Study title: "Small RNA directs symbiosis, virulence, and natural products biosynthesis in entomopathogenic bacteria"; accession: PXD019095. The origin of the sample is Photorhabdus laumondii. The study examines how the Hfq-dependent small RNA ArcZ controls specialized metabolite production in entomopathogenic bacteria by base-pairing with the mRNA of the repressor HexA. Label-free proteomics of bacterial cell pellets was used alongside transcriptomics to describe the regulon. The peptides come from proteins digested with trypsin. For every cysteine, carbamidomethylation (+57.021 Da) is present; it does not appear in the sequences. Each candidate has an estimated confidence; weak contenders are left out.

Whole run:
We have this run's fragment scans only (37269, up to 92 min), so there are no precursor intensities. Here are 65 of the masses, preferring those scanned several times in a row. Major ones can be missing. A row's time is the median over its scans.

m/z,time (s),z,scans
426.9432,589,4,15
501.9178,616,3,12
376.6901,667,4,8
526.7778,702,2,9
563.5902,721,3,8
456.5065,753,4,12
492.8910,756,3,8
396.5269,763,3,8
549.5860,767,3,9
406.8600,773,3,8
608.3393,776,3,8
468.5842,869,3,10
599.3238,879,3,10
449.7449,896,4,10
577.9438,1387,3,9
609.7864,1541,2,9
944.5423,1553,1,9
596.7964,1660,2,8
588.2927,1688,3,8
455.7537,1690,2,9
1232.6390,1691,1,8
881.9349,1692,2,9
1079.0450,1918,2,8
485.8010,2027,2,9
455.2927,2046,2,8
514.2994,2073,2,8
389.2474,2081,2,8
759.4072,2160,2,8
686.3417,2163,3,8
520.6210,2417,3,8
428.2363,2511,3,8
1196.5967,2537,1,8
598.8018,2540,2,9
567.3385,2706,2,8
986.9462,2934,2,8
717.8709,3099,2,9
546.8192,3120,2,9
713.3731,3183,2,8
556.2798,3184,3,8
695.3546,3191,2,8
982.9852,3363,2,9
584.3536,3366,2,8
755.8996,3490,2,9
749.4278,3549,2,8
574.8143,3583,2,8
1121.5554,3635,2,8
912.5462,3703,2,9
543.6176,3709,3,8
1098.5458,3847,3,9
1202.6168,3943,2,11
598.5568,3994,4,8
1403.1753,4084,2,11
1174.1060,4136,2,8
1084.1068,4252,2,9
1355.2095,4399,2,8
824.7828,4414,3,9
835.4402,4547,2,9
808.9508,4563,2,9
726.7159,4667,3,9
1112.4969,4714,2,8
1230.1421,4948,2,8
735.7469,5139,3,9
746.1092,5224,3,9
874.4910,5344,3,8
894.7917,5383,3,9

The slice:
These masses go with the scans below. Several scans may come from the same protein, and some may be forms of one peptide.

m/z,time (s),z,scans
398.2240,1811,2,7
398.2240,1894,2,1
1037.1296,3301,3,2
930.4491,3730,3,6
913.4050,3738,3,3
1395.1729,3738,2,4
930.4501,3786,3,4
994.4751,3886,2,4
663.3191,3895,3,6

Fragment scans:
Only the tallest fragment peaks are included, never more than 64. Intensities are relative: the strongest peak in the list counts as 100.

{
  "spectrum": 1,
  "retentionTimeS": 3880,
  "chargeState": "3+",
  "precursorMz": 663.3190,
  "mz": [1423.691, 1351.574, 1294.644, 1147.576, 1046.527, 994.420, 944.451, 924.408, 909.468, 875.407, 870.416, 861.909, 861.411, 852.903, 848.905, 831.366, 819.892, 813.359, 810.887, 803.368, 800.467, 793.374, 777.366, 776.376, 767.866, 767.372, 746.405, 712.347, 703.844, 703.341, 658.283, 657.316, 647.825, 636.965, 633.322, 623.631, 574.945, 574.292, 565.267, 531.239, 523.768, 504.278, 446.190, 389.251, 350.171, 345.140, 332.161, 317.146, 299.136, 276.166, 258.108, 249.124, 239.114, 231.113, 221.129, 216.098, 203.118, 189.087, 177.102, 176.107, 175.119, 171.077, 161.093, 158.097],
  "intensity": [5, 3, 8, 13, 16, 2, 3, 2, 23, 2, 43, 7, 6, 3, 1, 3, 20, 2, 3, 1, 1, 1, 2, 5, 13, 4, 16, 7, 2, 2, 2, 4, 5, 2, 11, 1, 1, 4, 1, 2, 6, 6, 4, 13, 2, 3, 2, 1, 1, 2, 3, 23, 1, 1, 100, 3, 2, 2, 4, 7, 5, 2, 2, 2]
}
Assignments:
161.093 internal TS-CO
171.077 internal TS-H2O
175.119 y1
189.087 internal TS
216.098 internal SQ
221.129 a2
231.113 b2-H2O
239.114 internal TH
249.124 b2
258.108 internal QE
276.166 y2
299.136 internal TSQ-H2O
317.146 internal TSQ
332.161 b3-H2O
345.140 internal SQE
350.171 b3
389.251 y3
446.190 internal TSQE
504.278 y4
523.768 y8++
531.239 b9-H2O++
565.267 b5
574.292 y9++
633.322 y5
647.825 y10++
657.316 p-H2O+++
703.341 y11-H2O++
703.844 y11-H2O++ iso1
712.347 y11++
746.405 y6
767.372 y12-H2O++
767.866 y12-NH3++
776.376 y12++
810.887 y13-H2O++
819.892 y13++
861.411 y14-H2O++
861.909 y14-NH3++
870.416 y14++
909.468 y7
924.408 b8-H2O
1046.527 y8
1147.576 y9
1294.644 y10
1423.691 y11
Proposed sequence: TFTSQEFTHYLEDLTR
Confidence: 0.99
Close rivals: none found
Protein: Enolase (eno, Q7N835)

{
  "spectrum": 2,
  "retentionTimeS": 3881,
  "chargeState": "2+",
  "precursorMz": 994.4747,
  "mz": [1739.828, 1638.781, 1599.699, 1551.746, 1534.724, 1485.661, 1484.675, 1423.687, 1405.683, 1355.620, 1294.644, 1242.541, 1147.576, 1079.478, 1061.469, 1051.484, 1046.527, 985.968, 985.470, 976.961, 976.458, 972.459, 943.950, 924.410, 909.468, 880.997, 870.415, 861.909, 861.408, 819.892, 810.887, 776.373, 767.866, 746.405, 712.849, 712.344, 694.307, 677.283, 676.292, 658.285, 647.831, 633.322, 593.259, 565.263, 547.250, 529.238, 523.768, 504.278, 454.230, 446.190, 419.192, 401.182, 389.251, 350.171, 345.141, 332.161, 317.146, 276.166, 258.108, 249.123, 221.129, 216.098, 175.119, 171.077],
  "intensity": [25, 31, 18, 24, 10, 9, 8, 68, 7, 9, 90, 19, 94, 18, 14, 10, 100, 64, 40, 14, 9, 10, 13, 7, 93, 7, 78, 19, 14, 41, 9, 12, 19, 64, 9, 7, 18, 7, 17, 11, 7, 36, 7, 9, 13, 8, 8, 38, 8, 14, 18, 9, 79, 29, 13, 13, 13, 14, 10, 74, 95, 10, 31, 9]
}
Same neutral mass as scan 1, in a different charge state and at about the same time. The peaks in common include scan 1's y9, y10, y10++, y11, y11++, y12++, y13++ and y14++.
Assignments:
175.119 y1
216.098 internal SQ
221.129 a2
249.123 b2
258.108 internal QE
276.166 y2
317.146 internal TSQ
332.161 b3-H2O
345.141 internal SQE
350.171 b3
389.251 y3
419.192 b4-H2O
446.190 internal TSQE
504.278 y4
523.768 y8++
547.250 b5-H2O
565.263 b5
633.322 y5
647.831 y10++
676.292 b6-H2O
677.283 b6-NH3
694.307 b6
712.344 y11++
712.849 y11++ iso1
746.405 y6
767.866 y12-NH3++
776.373 y12++
810.887 y13-H2O++
819.892 y13++
861.408 y14-H2O++
861.909 y14-NH3++
870.415 y14++
909.468 y7
924.410 b8-H2O
943.950 y15++
985.470 p-H2O++
985.968 p-NH3++
1046.527 y8
1051.484 a9
1061.469 b9-H2O
1079.478 b9
1147.576 y9
1242.541 b10
1294.644 y10
1355.620 b11
1405.683 y11-H2O
1423.687 y11
1484.675 b12
1485.661 b12 iso1
1534.724 y12-NH3
1551.746 y12
1599.699 b13
1638.781 y13
1739.828 y14
Proposed sequence: TFTSQEFTHYLEDLTR
Confidence: 0.99
Close rivals: none found
Protein: Enolase (eno, Q7N835)

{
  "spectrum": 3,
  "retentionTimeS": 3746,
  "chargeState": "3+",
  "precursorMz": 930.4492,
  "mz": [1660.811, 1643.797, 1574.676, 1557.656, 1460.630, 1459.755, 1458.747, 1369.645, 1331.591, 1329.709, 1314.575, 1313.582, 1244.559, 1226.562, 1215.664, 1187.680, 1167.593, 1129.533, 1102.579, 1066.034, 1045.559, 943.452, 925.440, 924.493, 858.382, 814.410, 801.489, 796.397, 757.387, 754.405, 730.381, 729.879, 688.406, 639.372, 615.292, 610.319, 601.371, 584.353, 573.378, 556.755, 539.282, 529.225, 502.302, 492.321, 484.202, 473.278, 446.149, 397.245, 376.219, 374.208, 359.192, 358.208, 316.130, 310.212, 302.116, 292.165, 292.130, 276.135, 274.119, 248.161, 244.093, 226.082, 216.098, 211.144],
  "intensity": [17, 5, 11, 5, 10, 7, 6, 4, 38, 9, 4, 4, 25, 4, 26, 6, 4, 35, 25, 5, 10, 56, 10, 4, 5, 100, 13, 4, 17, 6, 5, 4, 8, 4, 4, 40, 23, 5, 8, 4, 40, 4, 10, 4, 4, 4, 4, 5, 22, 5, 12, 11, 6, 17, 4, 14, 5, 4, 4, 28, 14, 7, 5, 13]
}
Assignments:
211.144 internal PI
216.098 internal NE-CO
226.082 internal NE-H2O
244.093 internal NE
248.161 y2
274.119 internal DW-CO
276.135 internal GFA
292.130 internal YQ
292.165 b2
302.116 internal DW
310.212 internal PIV
316.130 internal WE
358.208 y3-H2O
359.192 y3-NH3
374.208 internal YPI
376.219 y3
397.245 internal PIVS
446.149 internal NESD
473.278 internal YPIV
502.302 b4
539.282 y4
556.755 y9-NH3++
573.378 a5
601.371 b5
610.319 y5
639.372 internal PIVSIE
688.406 b6
729.879 b13++
730.381 b13++ iso1
757.387 y6
796.397 y7-H2O
801.489 b7
814.410 y7
925.440 y8-H2O
943.452 y8
1045.559 b9
1102.579 b10
1129.533 y9
1187.680 a11
1215.664 b11
1244.559 y10
1313.582 y11-H2O
1314.575 y11-NH3
1329.709 b12
1331.591 y11
1458.747 b13
1459.755 b13 iso1
1460.630 y12
1557.656 y13-NH3
1574.676 y13
1660.811 b15
Proposed sequence: KYPIVSIEDGLNESDWEGFAYQTK
Confidence: 0.99
Close rivals: none found
Protein: Enolase (eno, Q7N835)

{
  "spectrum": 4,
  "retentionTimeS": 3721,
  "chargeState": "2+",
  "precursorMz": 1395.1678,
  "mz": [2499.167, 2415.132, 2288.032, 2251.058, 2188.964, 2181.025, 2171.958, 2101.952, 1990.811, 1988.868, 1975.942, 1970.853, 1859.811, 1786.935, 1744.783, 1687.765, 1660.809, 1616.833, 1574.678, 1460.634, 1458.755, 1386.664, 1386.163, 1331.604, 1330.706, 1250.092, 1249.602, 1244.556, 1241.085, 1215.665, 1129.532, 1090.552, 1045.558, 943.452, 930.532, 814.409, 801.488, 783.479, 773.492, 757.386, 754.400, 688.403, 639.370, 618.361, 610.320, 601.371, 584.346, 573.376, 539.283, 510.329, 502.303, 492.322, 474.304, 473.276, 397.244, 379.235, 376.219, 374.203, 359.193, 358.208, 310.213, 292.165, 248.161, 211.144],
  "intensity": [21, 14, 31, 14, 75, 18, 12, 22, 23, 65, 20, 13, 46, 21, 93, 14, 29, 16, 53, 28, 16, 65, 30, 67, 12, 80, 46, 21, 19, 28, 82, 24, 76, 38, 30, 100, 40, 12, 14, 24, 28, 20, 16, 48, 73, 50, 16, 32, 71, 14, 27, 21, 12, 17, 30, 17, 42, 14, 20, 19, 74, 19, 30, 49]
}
The same neutral mass as scan 3, at another charge and at about the same time. Shared peaks include scan 3's y5, y6, y7, y8, y9, y10, y12 and y13.
Assignments:
211.144 internal PI
248.161 y2
292.165 b2
310.213 internal PIV
358.208 y3-H2O
359.193 y3-NH3
374.203 internal YPI
376.219 y3
397.244 internal PIVS
473.276 internal YPIV
474.304 a4
502.303 b4
510.329 internal PIVSI
539.283 y4
573.376 a5
584.346 b5-NH3
601.371 b5
610.320 y5
639.370 internal PIVSIE
688.403 b6
757.386 y6
773.492 a7
783.479 b7-H2O
801.488 b7
814.409 y7
930.532 b8
943.452 y8
1045.558 b9
1129.532 y9
1215.665 b11
1241.085 y22-NH3++
1244.556 y10
1249.602 y22++
1250.092 y22++ iso1
1386.163 p-H2O++
1386.664 p-NH3++
1458.755 b13
1460.634 y12
1574.678 y13
1660.809 b15
1687.765 y14
1744.783 y15
1859.811 y16
1970.853 y17-H2O
1975.942 b17
1988.868 y17
2101.952 y18
2171.958 y19-NH3
2188.964 y19
2251.058 b20
2288.032 y20
Proposed sequence: KYPIVSIEDGLNESDWEGFAYQTK
Confidence: 0.99
Close rivals: none found
Protein: Enolase (eno, Q7N835)

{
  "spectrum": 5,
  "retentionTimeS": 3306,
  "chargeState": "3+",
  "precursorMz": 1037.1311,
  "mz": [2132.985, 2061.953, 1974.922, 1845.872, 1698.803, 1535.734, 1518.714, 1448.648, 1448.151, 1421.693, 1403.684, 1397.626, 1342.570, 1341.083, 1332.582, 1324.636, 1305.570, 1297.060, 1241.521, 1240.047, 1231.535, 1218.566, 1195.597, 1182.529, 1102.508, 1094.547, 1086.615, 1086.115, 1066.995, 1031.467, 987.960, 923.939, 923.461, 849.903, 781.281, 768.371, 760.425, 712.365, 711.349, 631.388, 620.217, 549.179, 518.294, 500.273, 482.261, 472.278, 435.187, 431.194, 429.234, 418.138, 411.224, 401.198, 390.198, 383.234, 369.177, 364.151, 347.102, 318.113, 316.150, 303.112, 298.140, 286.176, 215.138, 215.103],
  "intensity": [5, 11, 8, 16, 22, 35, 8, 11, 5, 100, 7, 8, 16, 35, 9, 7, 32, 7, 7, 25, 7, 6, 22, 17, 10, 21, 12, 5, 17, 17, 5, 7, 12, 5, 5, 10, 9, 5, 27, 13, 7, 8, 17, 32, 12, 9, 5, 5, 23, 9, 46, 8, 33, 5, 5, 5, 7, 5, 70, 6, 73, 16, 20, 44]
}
Assignments:
215.103 b2
215.138 internal TL
286.176 internal TLA
298.140 b3-H2O
303.112 internal CAA
316.150 b3
318.113 internal AMD
347.102 internal DCA
364.151 internal SEF
390.198 y4
411.224 b4-H2O
418.138 internal DCAA
429.234 b4
431.194 internal LAMD
435.187 internal ASEF
472.278 a5
482.261 b5-H2O
500.273 b5
518.294 y5
711.349 y13++
760.425 y7
768.371 y14++
849.903 y15++
987.960 y17++
1031.467 y18++
1066.995 y19++
1094.547 y10
1102.508 y20++
1182.529 y21++
1195.597 y11
1231.535 y22-NH3++
1240.047 y22++
1297.060 y23-NH3++
1305.570 y23++
1324.636 y12
1332.582 y24-NH3++
1341.083 y24++
1397.626 y25++
1403.684 y13-H2O
1421.693 y13
1448.151 y26++
1448.648 y26++ iso1
1518.714 y14-NH3
1535.734 y14
1698.803 y15
1845.872 y16
1974.922 y17
2061.953 y18
2132.985 y19
Proposed sequence: DVTLAMDCAASEFYNPETGNYELKGEGK
Confidence: 0.99
Close rivals: none found
Protein: Enolase (eno, Q7N835)

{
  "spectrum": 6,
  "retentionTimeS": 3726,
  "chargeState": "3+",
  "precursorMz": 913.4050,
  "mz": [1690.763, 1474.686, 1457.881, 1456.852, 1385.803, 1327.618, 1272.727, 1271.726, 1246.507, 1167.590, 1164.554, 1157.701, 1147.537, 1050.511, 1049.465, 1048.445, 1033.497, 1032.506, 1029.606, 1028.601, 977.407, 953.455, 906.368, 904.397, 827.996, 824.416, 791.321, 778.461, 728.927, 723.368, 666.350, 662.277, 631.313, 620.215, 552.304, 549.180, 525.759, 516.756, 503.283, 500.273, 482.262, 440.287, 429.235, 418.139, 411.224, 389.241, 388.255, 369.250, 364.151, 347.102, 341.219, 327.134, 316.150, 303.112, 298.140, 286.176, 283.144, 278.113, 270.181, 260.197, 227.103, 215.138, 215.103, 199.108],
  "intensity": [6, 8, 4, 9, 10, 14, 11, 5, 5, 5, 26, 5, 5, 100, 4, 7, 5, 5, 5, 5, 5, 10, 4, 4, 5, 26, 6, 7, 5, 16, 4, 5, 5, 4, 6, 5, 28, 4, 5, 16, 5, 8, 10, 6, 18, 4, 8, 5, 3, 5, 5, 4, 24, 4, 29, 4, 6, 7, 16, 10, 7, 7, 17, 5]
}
Against scan 5, the neutral mass is about 371.18 Da lighter. The peaks in common include scan 5's b2, b3, b4 and b5. Moved by the same mass: scan 5's y7 to 389.241 (y3 here), y10 to 723.368 (y6 here), y11 to 824.416 (y7 here), y12 to 953.455 (y8 here), y13 to 1050.511 (y9 here).
Assignments:
199.108 internal PE-CO
215.103 b2
215.138 internal TL
227.103 internal PE
260.197 y2
278.113 internal YN
286.176 internal TLA
298.140 b3-H2O
303.112 internal CAA
316.150 b3
347.102 internal DCA
364.151 internal SEF
389.241 y3
411.224 b4-H2O
418.139 internal DCAA
429.235 b4
482.262 b5-H2O
500.273 b5
516.756 y9-H2O++
525.759 y9++
552.304 y4
631.313 b6
662.277 internal PETGNY
666.350 y5
723.368 y6
824.416 y7
906.368 b8
953.455 y8
977.407 b9
1032.506 y9-H2O
1033.497 y9-H2O iso1
1048.445 b10
1049.465 b10 iso1
1050.511 y9
1147.537 y10-NH3
1164.554 y10
1246.507 b12-H2O
1327.618 y11
1474.686 y12
1690.763 y14
Proposed sequence: DVTLAMDCAASEFYNPETGNYELK
Confidence: 0.99
Close rivals: none found
Protein: Enolase (eno, Q7N835)
Further peaks fit a co-eluting peptide: GIVVAIDKDVVLVDAGLK [z=2] - b3 270.181, b4 369.250, y4 388.255, b5 440.287, y5 503.283, y10 1028.601, y12 1271.726

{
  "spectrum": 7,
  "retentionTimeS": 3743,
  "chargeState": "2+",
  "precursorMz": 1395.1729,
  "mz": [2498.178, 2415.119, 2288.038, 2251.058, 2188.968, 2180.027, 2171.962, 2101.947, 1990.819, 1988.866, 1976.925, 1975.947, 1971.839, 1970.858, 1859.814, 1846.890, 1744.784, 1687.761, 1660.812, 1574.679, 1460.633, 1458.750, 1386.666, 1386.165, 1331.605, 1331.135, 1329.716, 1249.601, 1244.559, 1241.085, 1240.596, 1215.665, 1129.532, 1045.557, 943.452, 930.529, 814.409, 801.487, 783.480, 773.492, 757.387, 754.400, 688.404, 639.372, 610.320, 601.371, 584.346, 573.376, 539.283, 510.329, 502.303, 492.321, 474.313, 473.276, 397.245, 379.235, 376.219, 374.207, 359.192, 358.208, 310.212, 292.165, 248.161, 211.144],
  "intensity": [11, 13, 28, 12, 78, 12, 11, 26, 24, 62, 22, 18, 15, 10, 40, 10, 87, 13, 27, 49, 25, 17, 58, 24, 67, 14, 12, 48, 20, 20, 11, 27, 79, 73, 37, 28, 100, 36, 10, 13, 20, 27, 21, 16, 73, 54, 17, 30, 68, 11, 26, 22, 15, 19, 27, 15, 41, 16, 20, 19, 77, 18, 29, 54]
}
The same neutral mass as scan 3, at another charge and at about the same time. Recurring here: that scan's y5, y6, y7, y8, y9, y10, y12 and y13.
Assignments:
211.144 internal PI
248.161 y2
292.165 b2
310.212 internal PIV
358.208 y3-H2O
359.192 y3-NH3
374.207 internal YPI
376.219 y3
397.245 internal PIVS
473.276 internal YPIV
474.313 a4
502.303 b4
510.329 internal PIVSI
539.283 y4
573.376 a5
584.346 b5-NH3
601.371 b5
610.320 y5
639.372 internal PIVSIE
688.404 b6
757.387 y6
773.492 a7
783.480 b7-H2O
801.487 b7
814.409 y7
930.529 b8
943.452 y8
1045.557 b9
1129.532 y9
1215.665 b11
1240.596 y22-H2O++
1241.085 y22-NH3++
1244.559 y10
1249.601 y22++
1329.716 b12
1331.135 y23++
1386.165 p-H2O++
1386.666 p-NH3++
1458.750 b13
1460.633 y12
1574.679 y13
1660.812 b15
1687.761 y14
1744.784 y15
1846.890 b16
1859.814 y16
1970.858 y17-H2O
1971.839 y17-NH3
1975.947 b17
1976.925 b17 iso1
1988.866 y17
2101.947 y18
2180.027 b19
2188.968 y19
2251.058 b20
2288.038 y20
2498.178 y22
Proposed sequence: KYPIVSIEDGLNESDWEGFAYQTK
Confidence: 0.99
Close rivals: none found
Protein: Enolase (eno, Q7N835)

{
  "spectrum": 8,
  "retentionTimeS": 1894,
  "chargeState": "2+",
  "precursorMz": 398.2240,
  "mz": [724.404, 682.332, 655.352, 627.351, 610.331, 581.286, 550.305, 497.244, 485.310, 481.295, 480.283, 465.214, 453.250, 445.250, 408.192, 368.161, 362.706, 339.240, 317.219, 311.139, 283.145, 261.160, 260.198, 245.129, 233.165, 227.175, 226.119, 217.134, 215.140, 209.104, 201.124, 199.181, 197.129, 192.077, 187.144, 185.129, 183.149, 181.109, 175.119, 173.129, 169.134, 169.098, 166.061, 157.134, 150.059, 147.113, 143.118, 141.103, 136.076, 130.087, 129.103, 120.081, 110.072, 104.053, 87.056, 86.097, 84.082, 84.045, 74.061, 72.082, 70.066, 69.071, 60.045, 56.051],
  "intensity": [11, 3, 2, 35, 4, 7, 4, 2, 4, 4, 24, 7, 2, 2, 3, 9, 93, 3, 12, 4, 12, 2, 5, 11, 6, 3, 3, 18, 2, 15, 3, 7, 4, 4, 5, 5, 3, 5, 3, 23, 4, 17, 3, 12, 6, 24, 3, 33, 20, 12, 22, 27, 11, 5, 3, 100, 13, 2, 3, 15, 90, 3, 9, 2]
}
Assignments:
70.066 imm P
84.082 imm K-NH3
86.097 imm L/I
120.081 imm F
129.103 y1-H2O
130.087 y1-NH3
136.076 imm Y
141.103 a2
147.113 y1
169.098 b2
217.134 internal PF-CO
245.129 internal PF
260.198 y2
283.145 internal FY-CO
311.139 internal FY
317.219 y3
362.706 y6++
368.161 internal FYG
408.192 internal PFY
465.214 internal PFYG
480.283 y4
481.295 y4 iso1
610.331 y5-NH3
627.351 y5
724.404 y6
Proposed sequence: APFYGLK
Confidence: 0.99
Close rivals: none found
Protein: Enolase (eno, Q7N835)

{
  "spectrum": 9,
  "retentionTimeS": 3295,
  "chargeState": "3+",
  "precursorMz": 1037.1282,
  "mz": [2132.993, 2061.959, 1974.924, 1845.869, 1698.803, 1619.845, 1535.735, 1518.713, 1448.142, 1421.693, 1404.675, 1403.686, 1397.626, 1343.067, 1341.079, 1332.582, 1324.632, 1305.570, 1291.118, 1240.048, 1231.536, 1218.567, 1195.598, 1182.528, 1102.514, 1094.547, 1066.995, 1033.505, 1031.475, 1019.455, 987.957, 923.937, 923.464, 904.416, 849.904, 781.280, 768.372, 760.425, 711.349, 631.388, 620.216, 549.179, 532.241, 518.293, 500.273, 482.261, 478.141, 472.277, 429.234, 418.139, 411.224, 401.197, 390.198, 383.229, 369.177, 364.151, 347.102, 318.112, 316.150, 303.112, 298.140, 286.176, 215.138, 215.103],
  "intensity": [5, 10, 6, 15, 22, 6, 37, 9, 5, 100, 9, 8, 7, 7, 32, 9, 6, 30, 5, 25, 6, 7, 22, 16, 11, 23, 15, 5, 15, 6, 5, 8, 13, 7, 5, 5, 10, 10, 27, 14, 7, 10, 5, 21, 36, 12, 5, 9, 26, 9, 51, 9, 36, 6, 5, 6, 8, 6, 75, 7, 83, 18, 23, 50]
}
Same precursor as scan 5 and at about the same time. Shared peaks include that scan's y19++, y20++, y21++, y22++, y23++, y24++, y25++ and y26++.
Assignments:
215.103 b2
215.138 internal TL
286.176 internal TLA
298.140 b3-H2O
303.112 internal CAA
316.150 b3
318.112 internal AMD
347.102 internal DCA
364.151 internal SEF
390.198 y4
411.224 b4-H2O
418.139 internal DCAA
429.234 b4
472.277 a5
478.141 internal AMDC
482.261 b5-H2O
500.273 b5
518.293 y5
711.349 y13++
760.425 y7
768.372 y14++
849.904 y15++
987.957 y17++
1031.475 y18++
1066.995 y19++
1094.547 y10
1102.514 y20++
1182.528 y21++
1195.598 y11
1231.536 y22-NH3++
1240.048 y22++
1305.570 y23++
1324.632 y12
1332.582 y24-NH3++
1341.079 y24++
1397.626 y25++
1403.686 y13-H2O
1404.675 y13-NH3
1421.693 y13
1448.142 y26++
1518.713 y14-NH3
1535.735 y14
1698.803 y15
1845.869 y16
1974.924 y17
2061.959 y18
2132.993 y19
Proposed sequence: DVTLAMDCAASEFYNPETGNYELKGEGK
Confidence: 0.99
Close rivals: none found
Protein: Enolase (eno, Q7N835)

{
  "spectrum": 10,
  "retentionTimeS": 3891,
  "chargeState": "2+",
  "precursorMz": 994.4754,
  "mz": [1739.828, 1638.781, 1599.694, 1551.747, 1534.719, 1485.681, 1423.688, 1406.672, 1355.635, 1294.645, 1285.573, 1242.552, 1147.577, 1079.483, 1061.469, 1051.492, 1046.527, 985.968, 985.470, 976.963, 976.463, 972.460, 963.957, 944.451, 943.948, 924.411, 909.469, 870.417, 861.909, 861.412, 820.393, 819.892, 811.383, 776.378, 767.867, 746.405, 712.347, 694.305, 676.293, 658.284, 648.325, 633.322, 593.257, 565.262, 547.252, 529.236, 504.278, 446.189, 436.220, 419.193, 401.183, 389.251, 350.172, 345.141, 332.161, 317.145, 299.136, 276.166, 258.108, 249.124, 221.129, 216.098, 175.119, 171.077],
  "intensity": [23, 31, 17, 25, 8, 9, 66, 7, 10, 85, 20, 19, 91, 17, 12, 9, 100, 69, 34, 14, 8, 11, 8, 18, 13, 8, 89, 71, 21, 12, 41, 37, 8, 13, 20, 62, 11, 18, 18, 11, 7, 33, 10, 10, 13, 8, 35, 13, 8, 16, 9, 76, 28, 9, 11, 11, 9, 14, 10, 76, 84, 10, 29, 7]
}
Same neutral mass as scan 1, in a different charge state and at about the same time. The peaks in common include that scan's y8, y9, y10, y11, y11++, y12++, y13++ and y14++.
Assignments:
175.119 y1
216.098 internal SQ
221.129 a2
249.124 b2
258.108 internal QE
276.166 y2
299.136 internal TSQ-H2O
317.145 internal TSQ
332.161 b3-H2O
345.141 internal SQE
350.172 b3
389.251 y3
419.193 b4-H2O
446.189 internal TSQE
504.278 y4
547.252 b5-H2O
565.262 b5
633.322 y5
676.293 b6-H2O
694.305 b6
712.347 y11++
746.405 y6
767.867 y12-NH3++
776.378 y12++
811.383 y13-NH3++
819.892 y13++
820.393 y13++ iso1
861.412 y14-H2O++
861.909 y14-NH3++
870.417 y14++
909.469 y7
924.411 b8-H2O
943.948 y15++
944.451 y15++ iso1
985.470 p-H2O++
985.968 p-NH3++
1046.527 y8
1051.492 a9
1061.469 b9-H2O
1079.483 b9
1147.577 y9
1242.552 b10
1294.645 y10
1355.635 b11
1406.672 y11-NH3
1423.688 y11
1534.719 y12-NH3
1551.747 y12
1599.694 b13
1638.781 y13
1739.828 y14
Proposed sequence: TFTSQEFTHYLEDLTR
Confidence: 0.99
Close rivals: none found
Protein: Enolase (eno, Q7N835)

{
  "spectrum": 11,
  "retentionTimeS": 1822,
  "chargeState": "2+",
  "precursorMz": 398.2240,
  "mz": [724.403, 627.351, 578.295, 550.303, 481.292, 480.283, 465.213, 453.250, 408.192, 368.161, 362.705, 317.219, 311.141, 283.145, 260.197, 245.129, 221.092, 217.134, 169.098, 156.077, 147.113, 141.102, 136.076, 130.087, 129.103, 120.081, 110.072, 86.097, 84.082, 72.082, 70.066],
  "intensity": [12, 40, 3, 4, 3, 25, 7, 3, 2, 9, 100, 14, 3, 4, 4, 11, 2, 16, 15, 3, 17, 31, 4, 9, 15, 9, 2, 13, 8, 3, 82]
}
Same precursor as scan 8. The peaks in common include that scan's b2, y1, y2, y3, y4, y5, y6 and y6++.
Assignments:
70.066 imm P
84.082 imm K-NH3
86.097 imm L/I
120.081 imm F
129.103 y1-H2O
130.087 y1-NH3
136.076 imm Y
141.102 a2
147.113 y1
169.098 b2
217.134 internal PF-CO
221.092 internal YG
245.129 internal PF
260.197 y2
283.145 internal FY-CO
311.141 internal FY
317.219 y3
362.705 y6++
368.161 internal FYG
408.192 internal PFY
465.213 internal PFYG
480.283 y4
481.292 y4 iso1
578.295 internal PFYGL
627.351 y5
724.403 y6
Proposed sequence: APFYGLK
Confidence: 0.99
Close rivals: none found
Protein: Enolase (eno, Q7N835)

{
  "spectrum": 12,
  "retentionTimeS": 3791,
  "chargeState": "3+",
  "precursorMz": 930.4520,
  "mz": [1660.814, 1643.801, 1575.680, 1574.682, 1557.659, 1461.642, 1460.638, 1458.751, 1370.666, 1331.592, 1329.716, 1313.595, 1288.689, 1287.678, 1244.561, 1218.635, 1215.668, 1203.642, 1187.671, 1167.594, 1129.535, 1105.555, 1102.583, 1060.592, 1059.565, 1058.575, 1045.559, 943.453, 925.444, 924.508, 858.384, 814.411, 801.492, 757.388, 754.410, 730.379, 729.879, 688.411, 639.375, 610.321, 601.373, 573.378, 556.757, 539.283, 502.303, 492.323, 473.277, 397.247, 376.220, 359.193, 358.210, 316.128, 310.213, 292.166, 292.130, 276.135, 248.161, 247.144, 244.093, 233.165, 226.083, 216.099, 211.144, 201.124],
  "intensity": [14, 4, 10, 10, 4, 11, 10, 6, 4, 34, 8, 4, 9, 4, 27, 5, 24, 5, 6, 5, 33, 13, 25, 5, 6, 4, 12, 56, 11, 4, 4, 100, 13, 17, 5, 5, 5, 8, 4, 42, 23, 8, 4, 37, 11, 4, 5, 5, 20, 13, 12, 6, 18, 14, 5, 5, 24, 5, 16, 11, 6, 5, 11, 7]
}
The same neutral mass as scan 7, in a different charge state. Shared peaks include that scan's y5, y6, y7, y8, y9, y10, y12 and y13.
Assignments:
201.124 internal SI
211.144 internal PI
216.099 internal NE-CO
226.083 internal NE-H2O
244.093 internal NE
248.161 y2
276.135 internal GFA
292.130 internal YQ
292.166 b2
310.213 internal PIV
316.128 internal WE
358.210 y3-H2O
359.193 y3-NH3
376.220 y3
397.247 internal PIVS
473.277 internal YPIV
502.303 b4
539.283 y4
556.757 y9-NH3++
573.378 a5
601.373 b5
610.321 y5
639.375 internal PIVSIE
688.411 b6
729.879 b13++
730.379 b13++ iso1
757.388 y6
801.492 b7
814.411 y7
925.444 y8-H2O
943.453 y8
1045.559 b9
1102.583 b10
1129.535 y9
1187.671 a11
1215.668 b11
1244.561 y10
1329.716 b12
1331.592 y11
1458.751 b13
1460.638 y12
1461.642 y12 iso1
1557.659 y13-NH3
1574.682 y13
1575.680 y13 iso1
1660.814 b15
Proposed sequence: KYPIVSIEDGLNESDWEGFAYQTK
Confidence: 0.99
Close rivals: none found
Protein: Enolase (eno, Q7N835)

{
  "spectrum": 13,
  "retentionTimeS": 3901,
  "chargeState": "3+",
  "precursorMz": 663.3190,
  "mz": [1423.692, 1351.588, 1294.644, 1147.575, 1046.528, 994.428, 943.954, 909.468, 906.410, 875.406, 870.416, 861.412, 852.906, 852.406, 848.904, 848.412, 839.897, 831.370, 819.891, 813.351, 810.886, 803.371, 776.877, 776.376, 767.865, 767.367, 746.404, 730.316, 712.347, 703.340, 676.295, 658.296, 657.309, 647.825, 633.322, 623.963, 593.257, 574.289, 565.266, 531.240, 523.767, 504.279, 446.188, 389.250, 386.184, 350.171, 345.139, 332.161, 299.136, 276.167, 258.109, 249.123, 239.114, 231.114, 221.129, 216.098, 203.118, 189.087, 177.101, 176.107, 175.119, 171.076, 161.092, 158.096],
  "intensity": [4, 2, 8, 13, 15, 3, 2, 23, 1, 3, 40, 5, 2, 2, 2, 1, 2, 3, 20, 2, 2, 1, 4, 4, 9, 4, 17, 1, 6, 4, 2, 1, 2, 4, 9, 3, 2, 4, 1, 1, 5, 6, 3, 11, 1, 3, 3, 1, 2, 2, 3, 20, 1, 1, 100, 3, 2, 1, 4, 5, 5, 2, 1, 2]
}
The same precursor as scan 1 and at about the same time. Shared peaks include that scan's y9++, y10, y10++, y11, y11++, y12++, y13++ and y14++.
Assignments:
161.092 internal TS-CO
171.076 internal TS-H2O
175.119 y1
189.087 internal TS
216.098 internal SQ
221.129 a2
231.114 b2-H2O
239.114 internal TH
249.123 b2
258.109 internal QE
276.167 y2
332.161 b3-H2O
345.139 internal SQE
350.171 b3
386.184 internal FTH
389.250 y3
446.188 internal TSQE
504.279 y4
523.767 y8++
531.240 b9-H2O++
565.266 b5
574.289 y9++
633.322 y5
647.825 y10++
657.309 p-H2O+++
676.295 b6-H2O
703.340 y11-H2O++
712.347 y11++
746.404 y6
767.367 y12-H2O++
767.865 y12-NH3++
776.376 y12++
776.877 y12++ iso1
810.886 y13-H2O++
819.891 y13++
861.412 y14-H2O++
870.416 y14++
909.468 y7
943.954 y15++
1046.528 y8
1147.575 y9
1294.644 y10
1423.692 y11
Proposed sequence: TFTSQEFTHYLEDLTR
Confidence: 0.99
Close rivals: none found
Protein: Enolase (eno, Q7N835)

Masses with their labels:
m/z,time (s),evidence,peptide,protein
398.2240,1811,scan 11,APFYGLK,eno
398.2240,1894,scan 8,APFYGLK,eno
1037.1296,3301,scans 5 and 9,DVTLAMDCAASEFYNPETGNYELKGEGK,eno
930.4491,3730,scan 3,KYPIVSIEDGLNESDWEGFAYQTK,eno
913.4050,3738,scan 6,DVTLAMDCAASEFYNPETGNYELK,eno
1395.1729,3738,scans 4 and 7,KYPIVSIEDGLNESDWEGFAYQTK,eno
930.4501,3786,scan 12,KYPIVSIEDGLNESDWEGFAYQTK,eno
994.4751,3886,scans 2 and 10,TFTSQEFTHYLEDLTR,eno
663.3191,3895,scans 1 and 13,TFTSQEFTHYLEDLTR,eno

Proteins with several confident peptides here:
- Scans 1, 2, 3, 4, 5, 6, 7, 8, 9, 10, 11, 12 and 13: 5 peptides of Enolase (eno, Q7N835). These scans cover residues 240-307 and 421-427 of its 433 residues.